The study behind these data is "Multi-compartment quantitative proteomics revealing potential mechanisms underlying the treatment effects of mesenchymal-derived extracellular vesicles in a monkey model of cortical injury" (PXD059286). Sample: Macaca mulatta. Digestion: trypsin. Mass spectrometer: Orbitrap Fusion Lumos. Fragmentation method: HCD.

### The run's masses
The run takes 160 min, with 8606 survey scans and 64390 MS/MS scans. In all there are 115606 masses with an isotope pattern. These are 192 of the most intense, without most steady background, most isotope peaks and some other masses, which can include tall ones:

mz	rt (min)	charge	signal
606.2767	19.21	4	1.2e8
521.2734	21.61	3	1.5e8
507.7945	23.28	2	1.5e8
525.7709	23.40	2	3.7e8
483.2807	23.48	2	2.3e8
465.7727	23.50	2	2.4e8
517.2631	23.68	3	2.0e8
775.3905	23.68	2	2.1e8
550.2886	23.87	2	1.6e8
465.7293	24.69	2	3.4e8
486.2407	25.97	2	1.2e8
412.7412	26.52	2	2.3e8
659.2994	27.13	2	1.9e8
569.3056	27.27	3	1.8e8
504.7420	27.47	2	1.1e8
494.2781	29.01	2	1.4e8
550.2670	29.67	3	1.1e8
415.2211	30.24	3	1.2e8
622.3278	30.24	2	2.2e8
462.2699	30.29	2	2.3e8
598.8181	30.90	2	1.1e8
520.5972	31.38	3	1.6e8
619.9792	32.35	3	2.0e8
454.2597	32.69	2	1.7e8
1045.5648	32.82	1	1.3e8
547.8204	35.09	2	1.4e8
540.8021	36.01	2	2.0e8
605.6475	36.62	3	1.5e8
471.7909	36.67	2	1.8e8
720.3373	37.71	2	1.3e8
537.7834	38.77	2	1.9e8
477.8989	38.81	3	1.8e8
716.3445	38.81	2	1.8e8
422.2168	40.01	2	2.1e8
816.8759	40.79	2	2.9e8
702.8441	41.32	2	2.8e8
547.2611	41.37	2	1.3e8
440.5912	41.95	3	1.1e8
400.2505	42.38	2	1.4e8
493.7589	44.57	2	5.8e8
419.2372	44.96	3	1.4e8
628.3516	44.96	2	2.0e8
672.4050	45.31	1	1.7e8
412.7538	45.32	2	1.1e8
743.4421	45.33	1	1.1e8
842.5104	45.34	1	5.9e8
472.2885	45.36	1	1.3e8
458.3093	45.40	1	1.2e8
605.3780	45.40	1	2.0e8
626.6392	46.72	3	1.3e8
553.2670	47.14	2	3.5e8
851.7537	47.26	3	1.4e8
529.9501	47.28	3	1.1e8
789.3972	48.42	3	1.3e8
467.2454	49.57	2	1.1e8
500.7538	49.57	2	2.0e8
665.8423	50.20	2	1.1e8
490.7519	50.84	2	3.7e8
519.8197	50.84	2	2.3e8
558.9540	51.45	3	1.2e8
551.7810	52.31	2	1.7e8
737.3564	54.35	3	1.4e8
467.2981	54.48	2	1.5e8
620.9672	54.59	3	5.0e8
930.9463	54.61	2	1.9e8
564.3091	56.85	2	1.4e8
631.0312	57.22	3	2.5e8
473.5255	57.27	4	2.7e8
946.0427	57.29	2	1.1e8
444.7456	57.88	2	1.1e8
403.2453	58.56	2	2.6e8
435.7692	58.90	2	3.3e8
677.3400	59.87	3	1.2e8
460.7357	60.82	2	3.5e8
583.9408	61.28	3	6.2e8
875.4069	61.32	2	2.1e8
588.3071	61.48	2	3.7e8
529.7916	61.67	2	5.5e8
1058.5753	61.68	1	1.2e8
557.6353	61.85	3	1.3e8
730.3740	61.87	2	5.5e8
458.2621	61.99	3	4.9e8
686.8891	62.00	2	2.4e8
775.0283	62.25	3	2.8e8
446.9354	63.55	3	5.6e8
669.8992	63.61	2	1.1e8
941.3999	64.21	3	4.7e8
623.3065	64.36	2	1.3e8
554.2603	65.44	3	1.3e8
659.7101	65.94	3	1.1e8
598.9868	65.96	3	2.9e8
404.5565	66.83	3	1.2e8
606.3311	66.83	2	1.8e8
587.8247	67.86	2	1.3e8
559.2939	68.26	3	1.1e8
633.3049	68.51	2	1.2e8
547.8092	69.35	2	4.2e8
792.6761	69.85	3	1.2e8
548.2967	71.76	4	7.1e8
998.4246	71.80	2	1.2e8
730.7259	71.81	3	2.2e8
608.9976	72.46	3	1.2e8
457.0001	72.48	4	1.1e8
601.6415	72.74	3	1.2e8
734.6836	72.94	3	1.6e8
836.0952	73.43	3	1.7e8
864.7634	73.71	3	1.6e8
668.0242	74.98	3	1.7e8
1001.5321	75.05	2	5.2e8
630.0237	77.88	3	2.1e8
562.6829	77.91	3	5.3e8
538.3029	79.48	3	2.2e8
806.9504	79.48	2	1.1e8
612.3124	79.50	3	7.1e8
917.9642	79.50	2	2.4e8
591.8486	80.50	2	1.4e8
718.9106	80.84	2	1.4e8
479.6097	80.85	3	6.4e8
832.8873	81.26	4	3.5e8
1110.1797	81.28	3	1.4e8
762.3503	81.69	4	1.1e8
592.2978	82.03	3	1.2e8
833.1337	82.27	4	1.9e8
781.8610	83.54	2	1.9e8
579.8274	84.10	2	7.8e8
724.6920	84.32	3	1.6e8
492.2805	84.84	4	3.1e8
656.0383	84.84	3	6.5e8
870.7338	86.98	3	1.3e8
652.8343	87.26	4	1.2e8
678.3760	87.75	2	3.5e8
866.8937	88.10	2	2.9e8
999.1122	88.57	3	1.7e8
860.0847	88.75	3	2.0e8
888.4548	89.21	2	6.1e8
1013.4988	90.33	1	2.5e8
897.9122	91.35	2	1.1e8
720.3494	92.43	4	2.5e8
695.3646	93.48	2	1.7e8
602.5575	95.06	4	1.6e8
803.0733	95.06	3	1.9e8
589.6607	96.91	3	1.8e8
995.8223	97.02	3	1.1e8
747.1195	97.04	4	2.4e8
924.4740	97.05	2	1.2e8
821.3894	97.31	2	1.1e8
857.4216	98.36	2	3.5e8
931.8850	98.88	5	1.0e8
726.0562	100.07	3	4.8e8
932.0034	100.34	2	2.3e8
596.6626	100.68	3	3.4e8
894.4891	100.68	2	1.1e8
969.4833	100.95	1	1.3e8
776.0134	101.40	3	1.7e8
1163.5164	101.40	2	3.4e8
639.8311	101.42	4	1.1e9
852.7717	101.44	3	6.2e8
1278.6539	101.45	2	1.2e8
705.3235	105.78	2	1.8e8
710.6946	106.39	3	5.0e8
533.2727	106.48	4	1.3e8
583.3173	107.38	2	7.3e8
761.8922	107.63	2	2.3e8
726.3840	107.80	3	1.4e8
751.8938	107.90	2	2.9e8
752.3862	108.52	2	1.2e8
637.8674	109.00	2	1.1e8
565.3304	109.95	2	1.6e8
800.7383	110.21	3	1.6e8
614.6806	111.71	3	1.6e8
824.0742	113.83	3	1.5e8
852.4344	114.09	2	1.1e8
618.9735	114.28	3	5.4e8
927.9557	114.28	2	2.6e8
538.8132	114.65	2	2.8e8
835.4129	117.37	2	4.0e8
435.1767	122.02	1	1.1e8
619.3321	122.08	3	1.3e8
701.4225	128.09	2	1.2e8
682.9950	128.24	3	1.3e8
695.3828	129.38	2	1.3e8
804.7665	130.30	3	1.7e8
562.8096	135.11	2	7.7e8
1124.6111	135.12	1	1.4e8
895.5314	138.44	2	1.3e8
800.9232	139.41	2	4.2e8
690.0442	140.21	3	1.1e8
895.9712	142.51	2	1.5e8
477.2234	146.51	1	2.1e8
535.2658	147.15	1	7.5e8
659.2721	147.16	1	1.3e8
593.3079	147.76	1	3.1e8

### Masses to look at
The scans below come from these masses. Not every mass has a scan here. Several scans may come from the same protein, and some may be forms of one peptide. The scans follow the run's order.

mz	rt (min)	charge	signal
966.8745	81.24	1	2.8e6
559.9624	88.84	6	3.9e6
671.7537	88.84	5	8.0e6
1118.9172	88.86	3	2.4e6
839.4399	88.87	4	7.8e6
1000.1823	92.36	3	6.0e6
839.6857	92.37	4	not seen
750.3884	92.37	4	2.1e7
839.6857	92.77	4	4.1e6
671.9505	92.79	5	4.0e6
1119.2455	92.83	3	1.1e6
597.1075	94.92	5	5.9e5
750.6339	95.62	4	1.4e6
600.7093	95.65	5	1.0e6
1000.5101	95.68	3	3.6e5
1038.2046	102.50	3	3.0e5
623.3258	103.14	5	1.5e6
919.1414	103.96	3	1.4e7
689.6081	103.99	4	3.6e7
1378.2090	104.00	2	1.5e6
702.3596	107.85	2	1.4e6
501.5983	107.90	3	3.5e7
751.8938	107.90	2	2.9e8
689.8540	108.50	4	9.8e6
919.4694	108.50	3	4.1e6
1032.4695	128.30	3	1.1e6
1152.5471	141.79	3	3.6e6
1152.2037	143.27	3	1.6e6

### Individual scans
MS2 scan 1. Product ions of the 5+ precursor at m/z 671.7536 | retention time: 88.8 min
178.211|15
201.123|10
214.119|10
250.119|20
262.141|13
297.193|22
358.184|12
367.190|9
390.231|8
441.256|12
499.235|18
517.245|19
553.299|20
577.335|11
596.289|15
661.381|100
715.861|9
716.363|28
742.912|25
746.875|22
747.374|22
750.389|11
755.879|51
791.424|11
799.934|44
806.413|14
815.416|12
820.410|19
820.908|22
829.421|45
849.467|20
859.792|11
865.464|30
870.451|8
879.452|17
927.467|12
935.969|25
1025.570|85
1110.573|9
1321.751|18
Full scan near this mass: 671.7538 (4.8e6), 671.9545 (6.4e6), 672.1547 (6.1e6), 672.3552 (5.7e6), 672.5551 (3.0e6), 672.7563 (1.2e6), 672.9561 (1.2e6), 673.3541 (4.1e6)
Annotated peaks:
| m/z | ion |
|---|---|
| 201.12 | a2 |
| 214.12 | internal VN |
| 250.12 | b4-18^2 |
| 262.14 | y2 |
| 297.19 | internal PAK |
| 390.23 | y3 |
| 441.26 | y11^3 |
| 499.24 | b4-18 |
| 517.25 | b4 |
| 553.30 | y4 |
| 577.34 | y9^2 |
| 596.29 | b5-18 |
| 661.38 | y11^2 |
| 716.36 | y5 |
| 742.91 | y12^2 |
| 746.88 | b13-18^2 |
| 747.37 | b13-18^2 M+1 |
| 755.88 | b13^2 |
| 791.42 | y13-17^2 |
| 799.93 | y13^2 |
| 820.41 | b14-18^2 |
| 820.91 | b14-17^2 |
| 849.47 | y14^2 |
| 865.46 | y22^3 |
| 935.97 | b16^2 |
| 1025.57 | y8 |
| 1110.57 | b9-17 |
| 1321.75 | y11 |
Sequence: EVKC[Carbamidomethyl]PFPLRPDNGFVNYPAKPVLYYKDK - fairly confident
Source protein: Beta-2-glycoprotein 1 (EGK_08894, G7NJA8)

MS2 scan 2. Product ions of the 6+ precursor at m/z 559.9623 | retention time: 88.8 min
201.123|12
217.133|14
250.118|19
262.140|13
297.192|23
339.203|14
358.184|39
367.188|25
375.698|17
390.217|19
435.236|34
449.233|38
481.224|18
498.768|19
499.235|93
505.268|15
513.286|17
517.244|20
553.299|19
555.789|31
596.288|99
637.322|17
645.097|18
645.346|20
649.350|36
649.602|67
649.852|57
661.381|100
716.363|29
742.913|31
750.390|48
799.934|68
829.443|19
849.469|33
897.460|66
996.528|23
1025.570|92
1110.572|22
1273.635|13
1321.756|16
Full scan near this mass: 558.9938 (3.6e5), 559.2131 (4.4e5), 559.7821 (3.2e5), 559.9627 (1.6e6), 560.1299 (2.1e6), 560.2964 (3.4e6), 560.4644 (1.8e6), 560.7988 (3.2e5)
The same neutral mass as scan 1, in a different charge state and at about the same time. Recurring here: that scan's y4, y5, y8, y11, y11^2, y12^2, y13^2 and y14^2.
Annotated peaks:
| m/z | ion |
|---|---|
| 201.12 | a2 |
| 250.12 | b4-18^2 |
| 262.14 | y2 |
| 297.19 | internal PAK |
| 339.20 | b3-18 |
| 499.24 | b4-18 |
| 513.29 | y8^2 |
| 517.24 | b4 |
| 553.30 | y4 |
| 555.79 | b9-17^2 |
| 596.29 | b5-18 |
| 661.38 | y11^2 |
| 716.36 | y5 |
| 742.91 | y12^2 |
| 799.93 | y13^2 |
| 829.44 | y6 |
| 849.47 | y14^2 |
| 1025.57 | y8 |
| 1110.57 | b9-17 |
| 1321.76 | y11 |
Sequence: EVKC[Carbamidomethyl]PFPLRPDNGFVNYPAKPVLYYKDK - fairly confident
Source protein: Beta-2-glycoprotein 1 (EGK_08894, G7NJA8)

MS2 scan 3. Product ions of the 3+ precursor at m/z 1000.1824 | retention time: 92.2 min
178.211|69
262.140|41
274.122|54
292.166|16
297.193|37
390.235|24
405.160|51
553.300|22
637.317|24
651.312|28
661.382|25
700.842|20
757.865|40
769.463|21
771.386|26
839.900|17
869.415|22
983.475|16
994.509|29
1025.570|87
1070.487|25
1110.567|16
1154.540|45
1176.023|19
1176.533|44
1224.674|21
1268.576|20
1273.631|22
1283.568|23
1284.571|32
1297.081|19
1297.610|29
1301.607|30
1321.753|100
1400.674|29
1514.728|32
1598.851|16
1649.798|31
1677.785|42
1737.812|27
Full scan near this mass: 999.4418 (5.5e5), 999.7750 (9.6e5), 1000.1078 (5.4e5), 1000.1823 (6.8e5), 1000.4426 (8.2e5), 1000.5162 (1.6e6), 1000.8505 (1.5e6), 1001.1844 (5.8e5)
Against scan 2, the neutral mass is about 356.20 Da lighter. The peaks in common include that scan's y2, y4, y8, y11 and y11^2.
Annotated peaks:
| m/z | ion |
|---|---|
| 262.14 | y2 |
| 292.17 | internal YK |
| 297.19 | internal PAK |
| 390.24 | y3 |
| 405.16 | b3 |
| 553.30 | y4 |
| 651.31 | b11^2 |
| 661.38 | y11^2 |
| 700.84 | b12^2 |
| 757.87 | b13^2 |
| 771.39 | b6 |
| 983.48 | b8 |
| 994.51 | prec-17^3 |
| 1025.57 | y8 |
| 1154.54 | b10 |
| 1284.57 | b11-17 |
| 1301.61 | b11 |
| 1321.75 | y11 |
| 1400.67 | b12 |
| 1514.73 | b13 |
| 1598.85 | y13 |
| 1649.80 | a14 |
| 1677.79 | b14 |
Sequence: C[Carbamidomethyl]PFPLRPDNGFVNYPAKPVLYYKDK - confident
Source protein: Beta-2-glycoprotein 1 (EGK_08894, G7NJA8)

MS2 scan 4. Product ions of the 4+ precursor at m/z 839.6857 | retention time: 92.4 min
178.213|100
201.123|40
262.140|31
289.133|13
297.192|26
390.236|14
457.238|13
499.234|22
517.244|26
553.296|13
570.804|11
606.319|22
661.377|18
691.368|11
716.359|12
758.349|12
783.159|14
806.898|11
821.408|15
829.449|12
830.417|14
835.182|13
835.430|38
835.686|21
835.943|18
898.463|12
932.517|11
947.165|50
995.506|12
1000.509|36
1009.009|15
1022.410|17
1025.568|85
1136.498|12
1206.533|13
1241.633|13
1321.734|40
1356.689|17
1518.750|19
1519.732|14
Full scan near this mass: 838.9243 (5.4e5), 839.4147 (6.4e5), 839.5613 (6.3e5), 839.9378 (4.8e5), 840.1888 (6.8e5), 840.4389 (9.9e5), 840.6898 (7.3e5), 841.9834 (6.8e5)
Against scan 1, this peptide measures about 0.98 Da heavier. Shared peaks include that scan's b4, y2, y3, y4, y5, y8, y11 and y11^2.
Annotated peaks:
| m/z | ion |
|---|---|
| 201.12 | a2 |
| 262.14 | y2 |
| 289.13 | internal KC[Carbamidomethyl] |
| 297.19 | internal PAK |
| 390.24 | y3 |
| 499.23 | b4-18 |
| 517.24 | b4 |
| 553.30 | y4 |
| 661.38 | y11^2 |
| 716.36 | y5 |
| 829.45 | y6 |
| 835.18 | prec-18^4 |
| 835.43 | prec-17^4 |
| 835.69 | prec-17^4 M+1 |
| 835.94 | prec-17^4 M+2 |
| 947.17 | y24^3 |
| 1000.51 | y25^3 |
| 1009.01 | y17^2 |
| 1025.57 | y8 |
| 1321.73 | y11 |
Sequence: EVKC[Carbamidomethyl]PFPLRPDN[Deamidated]GFVNYPAKPVLYYKDK - leaning; alternatively EVKC[Carbamidomethyl]PFPLRPDNGFVN[Deamidated]YPAKPVLYYKDK - doubtful
The doubt is over which residue is modified.
Source protein: Beta-2-glycoprotein 1 (EGK_08894, G7NJA8), if the peptide is right

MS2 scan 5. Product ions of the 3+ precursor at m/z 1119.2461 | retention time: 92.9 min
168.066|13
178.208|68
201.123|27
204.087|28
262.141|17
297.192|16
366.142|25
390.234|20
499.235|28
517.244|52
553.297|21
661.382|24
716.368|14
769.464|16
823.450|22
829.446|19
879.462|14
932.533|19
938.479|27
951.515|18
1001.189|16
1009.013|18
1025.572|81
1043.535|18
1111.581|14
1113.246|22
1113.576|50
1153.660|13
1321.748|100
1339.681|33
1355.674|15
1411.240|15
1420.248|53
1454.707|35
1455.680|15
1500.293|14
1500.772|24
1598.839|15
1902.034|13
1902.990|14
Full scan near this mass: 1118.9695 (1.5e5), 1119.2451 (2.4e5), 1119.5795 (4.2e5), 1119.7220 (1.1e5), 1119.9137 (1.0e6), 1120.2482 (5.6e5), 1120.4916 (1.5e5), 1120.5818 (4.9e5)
Relative to scan 1, this peptide measures about 0.98 Da heavier. The peaks in common include that scan's b4, y2, y3, y4, y5, y8, y11 and y11^2.
Annotated peaks:
| m/z | ion |
|---|---|
| 201.12 | a2 |
| 262.14 | y2 |
| 297.19 | internal PAK |
| 390.23 | y3 |
| 499.24 | b4-18 |
| 517.24 | b4 |
| 553.30 | y4 |
| 661.38 | y11^2 |
| 716.37 | y5 |
| 829.45 | y6 |
| 951.52 | y16^2 |
| 1009.01 | y17^2 |
| 1025.57 | y8 |
| 1113.25 | prec-18^3 |
| 1113.58 | prec-17^3 |
| 1153.66 | y9 |
| 1321.75 | y11 |
| 1339.68 | b11 |
| 1411.24 | y24-18^2 |
| 1420.25 | y24^2 |
| 1454.71 | b12 |
| 1598.84 | y13 |
| 1902.03 | y16 |
Sequence: EVKC[Carbamidomethyl]PFPLRPDN[Deamidated]GFVNYPAKPVLYYKDK - fairly confident
Source protein: Beta-2-glycoprotein 1 (EGK_08894, G7NJA8)

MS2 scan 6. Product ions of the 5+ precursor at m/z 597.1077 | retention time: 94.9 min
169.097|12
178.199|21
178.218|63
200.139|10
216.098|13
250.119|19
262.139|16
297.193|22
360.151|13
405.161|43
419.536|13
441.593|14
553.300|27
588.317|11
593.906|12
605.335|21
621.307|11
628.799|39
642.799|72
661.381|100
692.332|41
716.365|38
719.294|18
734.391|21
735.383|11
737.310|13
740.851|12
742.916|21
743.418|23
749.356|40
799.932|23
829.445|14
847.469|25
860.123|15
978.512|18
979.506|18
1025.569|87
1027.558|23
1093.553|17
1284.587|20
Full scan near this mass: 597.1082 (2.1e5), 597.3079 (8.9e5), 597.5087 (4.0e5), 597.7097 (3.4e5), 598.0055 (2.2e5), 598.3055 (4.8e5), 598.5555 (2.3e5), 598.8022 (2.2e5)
Annotated peaks:
| m/z | ion |
|---|---|
| 169.10 | internal PA |
| 200.14 | internal AK |
| 262.14 | y2 |
| 297.19 | internal PAK |
| 405.16 | b3 |
| 553.30 | y4 |
| 642.80 | b11^2 |
| 661.38 | y11^2 |
| 692.33 | b12^2 |
| 716.37 | y5 |
| 734.39 | y12-17^2 |
| 740.85 | b13-17^2 |
| 742.92 | y12^2 |
| 743.42 | y12^2 M+1 |
| 749.36 | b13^2 |
| 799.93 | y13^2 |
| 829.45 | y6 |
| 1025.57 | y8 |
| 1284.59 | b11 |
Sequence: C[Carbamidomethyl]PFPLRPDN[Ammonia-loss]GFVNYPAKPVLYYKDK - doubtful
Source protein: Beta-2-glycoprotein 1 (EGK_08894, G7NJA8), if the peptide is right

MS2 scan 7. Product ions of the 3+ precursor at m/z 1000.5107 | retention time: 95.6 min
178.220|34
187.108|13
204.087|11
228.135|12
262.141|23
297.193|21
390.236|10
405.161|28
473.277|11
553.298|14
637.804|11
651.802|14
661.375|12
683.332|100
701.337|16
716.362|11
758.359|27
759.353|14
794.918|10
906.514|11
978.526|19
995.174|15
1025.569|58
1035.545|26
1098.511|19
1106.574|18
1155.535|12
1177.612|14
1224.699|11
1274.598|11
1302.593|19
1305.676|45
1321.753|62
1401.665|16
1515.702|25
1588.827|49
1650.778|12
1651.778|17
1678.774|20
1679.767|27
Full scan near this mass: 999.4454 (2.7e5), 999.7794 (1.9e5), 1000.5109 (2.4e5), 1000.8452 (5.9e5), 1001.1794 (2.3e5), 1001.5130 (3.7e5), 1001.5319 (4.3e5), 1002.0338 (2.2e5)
Relative to scan 3, the neutral mass is about 0.98 Da heavier. Recurring here: that scan's b3, y2, y3, y4, y8, y11 and y11^2. Shifted by that mass, divided by the ion's charge: scan 3's b10 to 1155.54, b11 to 1302.59, b11^2 to 651.80, b12 to 1401.67, b12^2 to 701.34.
Annotated peaks:
| m/z | ion |
|---|---|
| 187.11 | y3-17^2 |
| 262.14 | y2 |
| 297.19 | internal PAK |
| 390.24 | y3 |
| 405.16 | b3 |
| 473.28 | internal PVLY |
| 553.30 | y4 |
| 651.80 | b11^2 |
| 661.38 | y11^2 |
| 701.34 | b12^2 |
| 716.36 | y5 |
| 758.36 | b13^2 |
| 1025.57 | y8 |
| 1098.51 | b9 |
| 1155.54 | b10 |
| 1224.70 | y10 |
| 1274.60 | a11 |
| 1302.59 | b11 |
| 1321.75 | y11 |
| 1401.67 | b12 |
| 1515.70 | b13 |
| 1650.78 | a14 |
| 1651.78 | a14 M+1 |
| 1678.77 | b14 |
| 1679.77 | b14 M+1 |
Sequence: C[Carbamidomethyl]PFPLRPDN[Deamidated]GFVNYPAKPVLYYKDK - fairly confident
Source protein: Beta-2-glycoprotein 1 (EGK_08894, G7NJA8)

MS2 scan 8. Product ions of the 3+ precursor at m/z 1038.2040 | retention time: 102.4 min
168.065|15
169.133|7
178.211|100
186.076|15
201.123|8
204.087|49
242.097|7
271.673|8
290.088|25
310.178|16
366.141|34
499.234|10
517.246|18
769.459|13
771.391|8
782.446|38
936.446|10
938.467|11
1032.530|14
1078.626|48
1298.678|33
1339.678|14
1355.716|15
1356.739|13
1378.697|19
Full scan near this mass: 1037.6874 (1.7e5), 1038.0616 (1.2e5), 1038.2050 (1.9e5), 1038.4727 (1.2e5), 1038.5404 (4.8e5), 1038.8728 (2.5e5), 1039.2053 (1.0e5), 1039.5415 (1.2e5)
Against scan 5, the neutral mass is about 243.13 Da lighter. Shared peaks include scan 5's b4 and b11. Shifted by that mass, divided by the ion's charge: that scan's y4 to 310.18 (y2 here), y8 to 782.45 (y6 here), y11 to 1078.63 (y9 here), y13 to 1355.72 (y11 here), y24^2 to 1298.68 (y22^2 here).
Annotated peaks:
| m/z | ion |
|---|---|
| 201.12 | a2 |
| 310.18 | y2 |
| 499.23 | b4-18 |
| 517.25 | b4 |
| 782.45 | y6 |
| 936.45 | b16^2 |
| 1032.53 | prec-17^3 |
| 1078.63 | y9 |
| 1298.68 | y22^2 |
| 1339.68 | b11 |
| 1355.72 | y11 |
| 1378.70 | y23^2 |
Sequence: EVKC[Carbamidomethyl]PFPLRPDN[Deamidated]GFVNYPAKPVLYYK - leaning
Source protein: Beta-2-glycoprotein 1 (EGK_08894, G7NJA8), if the peptide is right

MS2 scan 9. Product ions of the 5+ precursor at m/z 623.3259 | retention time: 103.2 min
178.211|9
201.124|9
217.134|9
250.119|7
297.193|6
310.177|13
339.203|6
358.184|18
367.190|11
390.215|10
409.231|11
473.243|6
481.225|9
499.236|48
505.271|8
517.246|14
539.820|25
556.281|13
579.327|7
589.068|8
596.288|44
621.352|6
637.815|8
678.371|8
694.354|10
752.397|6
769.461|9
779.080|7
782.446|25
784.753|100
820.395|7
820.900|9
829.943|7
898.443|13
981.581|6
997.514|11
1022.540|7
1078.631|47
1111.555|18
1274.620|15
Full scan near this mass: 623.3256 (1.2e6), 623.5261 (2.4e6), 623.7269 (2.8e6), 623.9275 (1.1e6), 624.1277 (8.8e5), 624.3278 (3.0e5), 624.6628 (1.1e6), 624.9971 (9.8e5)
Against scan 5, this peptide measures about 243.12 Da lighter. Recurring here: that scan's b4. Shifted by that mass, divided by the ion's charge: scan 5's y4 to 310.18 (y2 here), y5 to 473.24 (y3 here), y8 to 782.45 (y6 here), y11 to 1078.63 (y9 here), y11^2 to 539.82 (y9^2 here).
Annotated peaks:
| m/z | ion |
|---|---|
| 201.12 | a2 |
| 250.12 | b4-18^2 |
| 297.19 | internal PAK |
| 310.18 | y2 |
| 339.20 | b3-18 |
| 473.24 | y3 |
| 499.24 | b4-18 |
| 517.25 | b4 |
| 539.82 | y9^2 |
| 579.33 | internal PLRPD |
| 596.29 | b5-18 |
| 621.35 | y10^2 |
| 678.37 | y11^2 |
| 694.35 | internal PLRPDN[Deamidated] |
| 752.40 | y19^3 |
| 782.45 | y6 |
| 784.75 | y20^3 |
| 820.90 | b14-18^2 |
| 981.58 | y8 |
| 1078.63 | y9 |
Sequence: EVKC[Carbamidomethyl]PFPLRPDN[Deamidated]GFVNYPAKPVLYYK - leaning
Source protein: Beta-2-glycoprotein 1 (EGK_08894, G7NJA8), if the peptide is right

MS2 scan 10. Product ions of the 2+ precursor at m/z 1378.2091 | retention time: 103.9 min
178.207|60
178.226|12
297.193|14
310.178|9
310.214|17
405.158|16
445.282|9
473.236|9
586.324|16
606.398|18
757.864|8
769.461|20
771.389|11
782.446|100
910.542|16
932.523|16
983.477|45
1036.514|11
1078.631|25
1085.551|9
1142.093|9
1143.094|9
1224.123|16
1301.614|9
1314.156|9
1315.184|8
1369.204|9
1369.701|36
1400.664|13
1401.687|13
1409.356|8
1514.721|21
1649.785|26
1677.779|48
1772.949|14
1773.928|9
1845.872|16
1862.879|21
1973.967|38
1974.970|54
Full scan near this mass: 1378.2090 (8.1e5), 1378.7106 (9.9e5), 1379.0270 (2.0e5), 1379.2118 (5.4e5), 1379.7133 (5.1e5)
Compared with scan 3, the neutral mass is about 243.12 Da lighter. Shared peaks include scan 3's b3, b6, b8, b11, b12, b13, b13^2 and b14. Shifted by that mass: scan 3's y4 to 310.18 (y2 here), y8 to 782.45 (y6 here), y11 to 1078.63 (y9 here).
Annotated peaks:
| m/z | ion |
|---|---|
| 297.19 | internal PAK |
| 310.18 | y2 |
| 310.21 | internal PVL |
| 405.16 | b3 |
| 473.24 | y3 |
| 586.32 | y4 |
| 606.40 | internal PAKPVL |
| 757.86 | b13^2 |
| 771.39 | b6 |
| 782.45 | y6 |
| 910.54 | y7 |
| 983.48 | b8 |
| 1078.63 | y9 |
| 1085.55 | b19^2 |
| 1142.09 | b20^2 |
| 1301.61 | b11 |
| 1369.20 | prec-18^2 |
| 1369.70 | prec-17^2 |
| 1400.66 | b12 |
| 1514.72 | b13 |
| 1649.79 | a14 |
| 1677.78 | b14 |
| 1772.95 | y15 |
| 1845.87 | b16 |
| 1973.97 | b17 |
| 1974.97 | b17 M+1 |
Sequence: C[Carbamidomethyl]PFPLRPDNGFVNYPAKPVLYYK - confident
Source protein: Beta-2-glycoprotein 1 (EGK_08894, G7NJA8)

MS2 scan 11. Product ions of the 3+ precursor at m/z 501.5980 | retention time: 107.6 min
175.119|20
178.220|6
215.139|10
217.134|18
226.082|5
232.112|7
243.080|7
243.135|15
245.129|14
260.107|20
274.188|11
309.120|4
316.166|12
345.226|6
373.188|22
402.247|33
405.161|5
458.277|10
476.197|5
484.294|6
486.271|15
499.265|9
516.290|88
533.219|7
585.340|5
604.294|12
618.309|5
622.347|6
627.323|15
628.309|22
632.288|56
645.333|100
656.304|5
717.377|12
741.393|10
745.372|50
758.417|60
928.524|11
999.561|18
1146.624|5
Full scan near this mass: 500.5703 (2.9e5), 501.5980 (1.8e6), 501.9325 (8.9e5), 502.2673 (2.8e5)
Annotated peaks:
| m/z | ion |
|---|---|
| 175.12 | y1 |
| 215.14 | internal LE-28 |
| 217.13 | internal PF-28 |
| 232.11 | a2 |
| 243.14 | internal LE |
| 245.13 | internal PF |
| 260.11 | b2 |
| 274.19 | y2 |
| 316.17 | internal PFA |
| 345.23 | y3 |
| 373.19 | internal PFAG |
| 402.25 | y4 |
| 405.16 | internal C[Carbamidomethyl]PF |
| 476.20 | internal C[Carbamidomethyl]PFA |
| 486.27 | internal PFAGI |
| 499.27 | y5-17 |
| 516.29 | y5 |
| 604.29 | a6 |
| 622.35 | y12^2 |
| 627.32 | y6-18 |
| 628.31 | y6-17 |
| 632.29 | b6 |
| 645.33 | y6 |
| 717.38 | a7 |
| 741.39 | y7-17 |
| 745.37 | b7 |
| 758.42 | y7 |
| 928.52 | y9 |
| 999.56 | y10 |
| 1146.62 | y11 |
Sequence: VC[Carbamidomethyl]PFAGILENGAVR - confident
Source protein: Beta-2-glycoprotein 1 (EGK_08894, G7NJA8)

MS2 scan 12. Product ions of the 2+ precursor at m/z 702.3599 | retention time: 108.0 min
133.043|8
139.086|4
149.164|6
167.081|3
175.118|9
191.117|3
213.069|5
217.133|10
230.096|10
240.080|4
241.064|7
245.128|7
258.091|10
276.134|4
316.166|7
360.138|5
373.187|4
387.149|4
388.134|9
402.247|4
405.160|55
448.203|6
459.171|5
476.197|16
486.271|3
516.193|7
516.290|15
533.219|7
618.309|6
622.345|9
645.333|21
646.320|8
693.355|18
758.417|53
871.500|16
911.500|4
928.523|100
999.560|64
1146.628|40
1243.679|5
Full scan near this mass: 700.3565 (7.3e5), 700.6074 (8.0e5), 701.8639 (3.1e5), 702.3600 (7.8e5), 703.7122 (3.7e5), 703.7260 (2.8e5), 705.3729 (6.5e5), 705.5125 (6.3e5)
Relative to scan 11, this peptide measures about 99.07 Da lighter. The peaks in common include that scan's y4, y5, y6, y7, y9, y10, y11 and y12^2. Moved by the same mass: that scan's b6 to 533.22 (b5 here).
Annotated peaks:
| m/z | ion |
|---|---|
| 133.04 | a1 |
| 175.12 | y1 |
| 217.13 | internal PF-28 |
| 230.10 | a2 |
| 240.08 | b2-18 |
| 245.13 | internal PF |
| 258.09 | b2 |
| 276.13 | internal FAG |
| 316.17 | internal PFA |
| 373.19 | internal PFAG |
| 387.15 | b3-18 |
| 402.25 | y4 |
| 405.16 | b3 |
| 448.20 | a4 |
| 476.20 | b4 |
| 486.27 | internal PFAGI |
| 516.29 | y5 |
| 533.22 | b5 |
| 622.35 | y12^2 |
| 645.33 | y6 |
| 693.36 | prec-18^2 |
| 758.42 | y7 |
| 871.50 | y8 |
| 911.50 | y9-17 |
| 928.52 | y9 |
| 999.56 | y10 |
| 1146.63 | y11 |
| 1243.68 | y12 |
Sequence: C[Carbamidomethyl]PFAGILENGAVR - confident
Source protein: Beta-2-glycoprotein 1 (EGK_08894, G7NJA8)

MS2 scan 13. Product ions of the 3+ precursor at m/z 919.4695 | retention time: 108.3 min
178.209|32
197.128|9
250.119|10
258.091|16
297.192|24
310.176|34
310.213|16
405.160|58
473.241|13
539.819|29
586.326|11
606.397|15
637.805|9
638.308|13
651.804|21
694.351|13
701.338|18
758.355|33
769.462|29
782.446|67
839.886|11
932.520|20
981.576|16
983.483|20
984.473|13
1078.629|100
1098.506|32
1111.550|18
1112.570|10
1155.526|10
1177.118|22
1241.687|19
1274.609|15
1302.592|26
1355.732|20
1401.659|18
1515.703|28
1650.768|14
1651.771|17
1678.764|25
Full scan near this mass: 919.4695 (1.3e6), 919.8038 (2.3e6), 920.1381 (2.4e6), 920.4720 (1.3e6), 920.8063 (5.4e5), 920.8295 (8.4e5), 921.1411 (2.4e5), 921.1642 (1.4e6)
Compared with scan 10, the neutral mass is about 0.98 Da heavier. Recurring here: that scan's b3, b8, y2, y3, y4, y6 and y9. Moved by the same mass, divided by the ion's charge: that scan's b11 to 1302.59, b12 to 1401.66, b13 to 1515.70, b13^2 to 758.36, b14 to 1678.76.
Annotated peaks:
| m/z | ion |
|---|---|
| 197.13 | internal PV |
| 258.09 | b2 |
| 297.19 | internal PAK |
| 310.18 | y2 |
| 310.21 | internal PVL |
| 405.16 | b3 |
| 473.24 | y3 |
| 539.82 | y9^2 |
| 586.33 | y4 |
| 606.40 | internal PAKPVL |
| 651.80 | b11^2 |
| 694.35 | internal PLRPDN[Deamidated] |
| 701.34 | b12^2 |
| 758.36 | b13^2 |
| 782.45 | y6 |
| 839.89 | b14^2 |
| 981.58 | y8 |
| 983.48 | b8 |
| 1078.63 | y9 |
| 1098.51 | b9 |
| 1155.53 | b10 |
| 1241.69 | y10 |
| 1302.59 | b11 |
| 1355.73 | y11 |
| 1401.66 | b12 |
| 1515.70 | b13 |
| 1650.77 | a14 |
| 1651.77 | a14 M+1 |
| 1678.76 | b14 |
Sequence: C[Carbamidomethyl]PFPLRPDN[Deamidated]GFVNYPAKPVLYYK - fairly confident
Source protein: Beta-2-glycoprotein 1 (EGK_08894, G7NJA8)

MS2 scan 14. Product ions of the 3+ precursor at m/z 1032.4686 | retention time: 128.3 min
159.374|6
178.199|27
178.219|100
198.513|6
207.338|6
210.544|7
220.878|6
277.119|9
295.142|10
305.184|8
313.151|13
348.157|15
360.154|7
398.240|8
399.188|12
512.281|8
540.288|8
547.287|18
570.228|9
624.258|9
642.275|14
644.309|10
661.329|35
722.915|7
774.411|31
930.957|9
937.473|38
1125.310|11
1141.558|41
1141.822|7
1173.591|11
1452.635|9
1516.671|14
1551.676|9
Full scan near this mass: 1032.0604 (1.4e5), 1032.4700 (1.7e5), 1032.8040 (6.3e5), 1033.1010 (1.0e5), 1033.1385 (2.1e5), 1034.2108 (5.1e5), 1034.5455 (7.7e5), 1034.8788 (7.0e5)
Annotated peaks:
| m/z | ion |
|---|---|
| 277.12 | internal FE |
| 295.14 | internal PNT-18 |
| 305.18 | y3 |
| 313.15 | internal PNT |
| 348.16 | b3-18 |
| 547.29 | y6 |
| 624.26 | b5-18 |
| 642.28 | b5 |
| 644.31 | y7-17 |
| 661.33 | y7 |
| 774.41 | y8 |
| 937.47 | y9 |
| 1141.56 | y11 |
| 1516.67 | y14 |
Sequence: YTTFEYPNTINFSC[Carbamidomethyl]NTGFYLNGANSAK via the M+1 peak - fairly confident
Source protein: Beta-2-glycoprotein 1 (EGK_08894, G7NJA8)

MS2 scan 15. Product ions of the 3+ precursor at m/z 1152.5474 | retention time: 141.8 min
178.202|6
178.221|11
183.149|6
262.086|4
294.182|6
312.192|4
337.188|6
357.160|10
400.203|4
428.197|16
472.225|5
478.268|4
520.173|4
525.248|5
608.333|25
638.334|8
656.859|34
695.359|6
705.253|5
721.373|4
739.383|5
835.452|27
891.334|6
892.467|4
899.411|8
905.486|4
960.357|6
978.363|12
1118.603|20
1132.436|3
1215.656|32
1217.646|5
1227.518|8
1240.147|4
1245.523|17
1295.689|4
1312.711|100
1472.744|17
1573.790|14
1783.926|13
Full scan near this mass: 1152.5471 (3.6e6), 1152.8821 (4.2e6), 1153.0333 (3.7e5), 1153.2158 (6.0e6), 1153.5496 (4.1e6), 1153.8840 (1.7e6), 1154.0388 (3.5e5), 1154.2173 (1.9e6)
Annotated peaks:
| m/z | ion |
|---|---|
| 262.09 | b2 |
| 294.18 | internal PIT-18 |
| 312.19 | internal PIT |
| 357.16 | internal PVC[Carbamidomethyl] |
| 428.20 | internal PVC[Carbamidomethyl]A |
| 472.23 | internal PITC[Carbamidomethyl] |
| 478.27 | internal PPPSV |
| 520.17 | b4 |
| 525.25 | internal PVC[Carbamidomethyl]AP |
| 608.33 | y11^2 |
| 638.33 | internal PVC[Carbamidomethyl]API |
| 656.86 | y12^2 |
| 705.25 | b6 |
| 721.37 | y6-17 |
| 835.45 | y7 |
| 891.33 | b7 |
| 892.47 | y16^2 |
| 960.36 | b8-18 |
| 978.36 | b8 |
| 1118.60 | y10 |
| 1132.44 | b10 |
| 1215.66 | y11 |
| 1227.52 | b11-18 |
| 1245.52 | b11 |
| 1295.69 | y12-17 |
| 1312.71 | y12 |
| 1472.74 | y13 |
| 1573.79 | y14 |
| 1783.93 | y16 |
Sequence: C[Carbamidomethyl]TEEGQWSPGIPVC[Carbamidomethyl]APITC[Carbamidomethyl]PPPSVPMFATLR - fairly confident
Source protein: Beta-2-glycoprotein 1 (EGK_08894, G7NJA8)

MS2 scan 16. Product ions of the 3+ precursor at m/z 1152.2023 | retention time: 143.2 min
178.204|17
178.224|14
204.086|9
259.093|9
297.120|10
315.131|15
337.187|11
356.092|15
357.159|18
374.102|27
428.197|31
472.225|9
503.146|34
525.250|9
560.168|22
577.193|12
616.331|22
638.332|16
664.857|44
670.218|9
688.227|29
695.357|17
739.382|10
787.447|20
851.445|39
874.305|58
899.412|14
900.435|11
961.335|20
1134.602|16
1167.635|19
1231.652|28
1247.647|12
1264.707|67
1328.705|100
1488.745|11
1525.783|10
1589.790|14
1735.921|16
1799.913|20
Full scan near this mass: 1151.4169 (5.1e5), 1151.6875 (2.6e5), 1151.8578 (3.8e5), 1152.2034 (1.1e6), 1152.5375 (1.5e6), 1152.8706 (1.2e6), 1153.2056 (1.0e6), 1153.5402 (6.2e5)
Annotated peaks:
| m/z | ion |
|---|---|
| 259.09 | internal EE |
| 297.12 | internal EGQ-18 |
| 315.13 | internal EGQ |
| 356.09 | b3-18 |
| 357.16 | internal PVC[Carbamidomethyl] |
| 374.10 | b3 |
| 428.20 | internal WSPG |
| 472.23 | internal PITC[Carbamidomethyl] |
| 503.15 | b4 |
| 525.25 | internal PVC[Carbamidomethyl]AP |
| 560.17 | b5 |
| 616.33 | y11^2 |
| 638.33 | internal PVC[Carbamidomethyl]API |
| 664.86 | y12^2 |
| 670.22 | b6-18 |
| 688.23 | b6 |
| 787.45 | y7-64 |
| 851.45 | y7 |
| 874.31 | b7 |
| 961.34 | b8 |
| 1134.60 | y10 |
| 1231.65 | y11 |
| 1247.65 | y23^2 |
| 1264.71 | y12-64 |
| 1328.71 | y12 |
| 1488.75 | y13 |
| 1525.78 | y14-64 |
| 1589.79 | y14 |
| 1735.92 | y16-64 |
| 1799.91 | y16 |
Sequence: C[Pyro-carbamidomethyl]TEEGQWSPGIPVC[Carbamidomethyl]APITC[Carbamidomethyl]PPPSVPM[Oxidation]FATLR - doubtful
Source protein: Beta-2-glycoprotein 1 (EGK_08894, G7NJA8), if the peptide is right

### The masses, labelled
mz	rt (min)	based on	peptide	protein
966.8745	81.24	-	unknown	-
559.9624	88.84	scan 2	EVKC[Carbamidomethyl]PFPLRPDNGFVNYPAKPVLYYKDK	Beta-2-glycoprotein 1 (G7NJA8)
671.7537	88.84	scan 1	EVKC[Carbamidomethyl]PFPLRPDNGFVNYPAKPVLYYKDK	Beta-2-glycoprotein 1 (G7NJA8)
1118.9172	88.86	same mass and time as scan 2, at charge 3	EVKC[Carbamidomethyl]PFPLRPDNGFVNYPAKPVLYYKDK	Beta-2-glycoprotein 1 (G7NJA8)
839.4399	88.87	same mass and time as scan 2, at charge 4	EVKC[Carbamidomethyl]PFPLRPDNGFVNYPAKPVLYYKDK	Beta-2-glycoprotein 1 (G7NJA8)
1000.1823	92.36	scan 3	C[Carbamidomethyl]PFPLRPDNGFVNYPAKPVLYYKDK	Beta-2-glycoprotein 1 (G7NJA8)
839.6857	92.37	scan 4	EVKC[Carbamidomethyl]PFPLRPDN[Deamidated]GFVNYPAKPVLYYKDK (uncertain)	Beta-2-glycoprotein 1 (G7NJA8), if the peptide is right
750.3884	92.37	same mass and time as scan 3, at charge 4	C[Carbamidomethyl]PFPLRPDNGFVNYPAKPVLYYKDK	Beta-2-glycoprotein 1 (G7NJA8)
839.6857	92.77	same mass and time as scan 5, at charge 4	EVKC[Carbamidomethyl]PFPLRPDN[Deamidated]GFVNYPAKPVLYYKDK	Beta-2-glycoprotein 1 (G7NJA8)
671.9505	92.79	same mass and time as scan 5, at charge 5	EVKC[Carbamidomethyl]PFPLRPDN[Deamidated]GFVNYPAKPVLYYKDK	Beta-2-glycoprotein 1 (G7NJA8)
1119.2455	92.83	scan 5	EVKC[Carbamidomethyl]PFPLRPDN[Deamidated]GFVNYPAKPVLYYKDK	Beta-2-glycoprotein 1 (G7NJA8)
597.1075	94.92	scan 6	C[Carbamidomethyl]PFPLRPDN[Ammonia-loss]GFVNYPAKPVLYYKDK (only a guess)	Beta-2-glycoprotein 1 (G7NJA8), if the peptide is right
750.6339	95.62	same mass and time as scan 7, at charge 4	C[Carbamidomethyl]PFPLRPDN[Deamidated]GFVNYPAKPVLYYKDK	Beta-2-glycoprotein 1 (G7NJA8)
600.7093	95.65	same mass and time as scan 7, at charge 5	C[Carbamidomethyl]PFPLRPDN[Deamidated]GFVNYPAKPVLYYKDK	Beta-2-glycoprotein 1 (G7NJA8)
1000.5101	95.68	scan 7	C[Carbamidomethyl]PFPLRPDN[Deamidated]GFVNYPAKPVLYYKDK	Beta-2-glycoprotein 1 (G7NJA8)
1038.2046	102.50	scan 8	EVKC[Carbamidomethyl]PFPLRPDN[Deamidated]GFVNYPAKPVLYYK (uncertain)	Beta-2-glycoprotein 1 (G7NJA8), if the peptide is right
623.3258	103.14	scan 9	EVKC[Carbamidomethyl]PFPLRPDN[Deamidated]GFVNYPAKPVLYYK (uncertain)	Beta-2-glycoprotein 1 (G7NJA8), if the peptide is right
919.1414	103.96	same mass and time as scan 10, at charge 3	C[Carbamidomethyl]PFPLRPDNGFVNYPAKPVLYYK	Beta-2-glycoprotein 1 (G7NJA8)
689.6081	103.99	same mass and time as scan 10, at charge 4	C[Carbamidomethyl]PFPLRPDNGFVNYPAKPVLYYK	Beta-2-glycoprotein 1 (G7NJA8)
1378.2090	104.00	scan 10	C[Carbamidomethyl]PFPLRPDNGFVNYPAKPVLYYK	Beta-2-glycoprotein 1 (G7NJA8)
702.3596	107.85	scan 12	C[Carbamidomethyl]PFAGILENGAVR	Beta-2-glycoprotein 1 (G7NJA8)
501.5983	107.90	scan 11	VC[Carbamidomethyl]PFAGILENGAVR	Beta-2-glycoprotein 1 (G7NJA8)
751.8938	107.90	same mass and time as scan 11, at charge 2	VC[Carbamidomethyl]PFAGILENGAVR	Beta-2-glycoprotein 1 (G7NJA8)
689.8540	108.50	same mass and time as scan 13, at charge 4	C[Carbamidomethyl]PFPLRPDN[Deamidated]GFVNYPAKPVLYYK	Beta-2-glycoprotein 1 (G7NJA8)
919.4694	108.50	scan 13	C[Carbamidomethyl]PFPLRPDN[Deamidated]GFVNYPAKPVLYYK	Beta-2-glycoprotein 1 (G7NJA8)
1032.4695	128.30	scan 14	YTTFEYPNTINFSC[Carbamidomethyl]NTGFYLNGANSAK via the M+1 peak	Beta-2-glycoprotein 1 (G7NJA8)
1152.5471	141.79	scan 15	C[Carbamidomethyl]TEEGQWSPGIPVC[Carbamidomethyl]APITC[Carbamidomethyl]PPPSVPMFATLR	Beta-2-glycoprotein 1 (G7NJA8)
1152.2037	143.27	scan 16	C[Pyro-carbamidomethyl]TEEGQWSPGIPVC[Carbamidomethyl]APITC[Carbamidomethyl]PPPSVPM[Oxidation]FATLR (only a guess)	Beta-2-glycoprotein 1 (G7NJA8), if the peptide is right

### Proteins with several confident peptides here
- Scans 1, 2, 3, 5, 7, 10, 11, 12, 13, 14 and 15: 7 peptides of Beta-2-glycoprotein 1 (EGK_08894, G7NJA8). These scans cover residues 83-154 and 202-229 of its 345 residues. Scans 4, 6, 8, 9 and 16 may belong here too.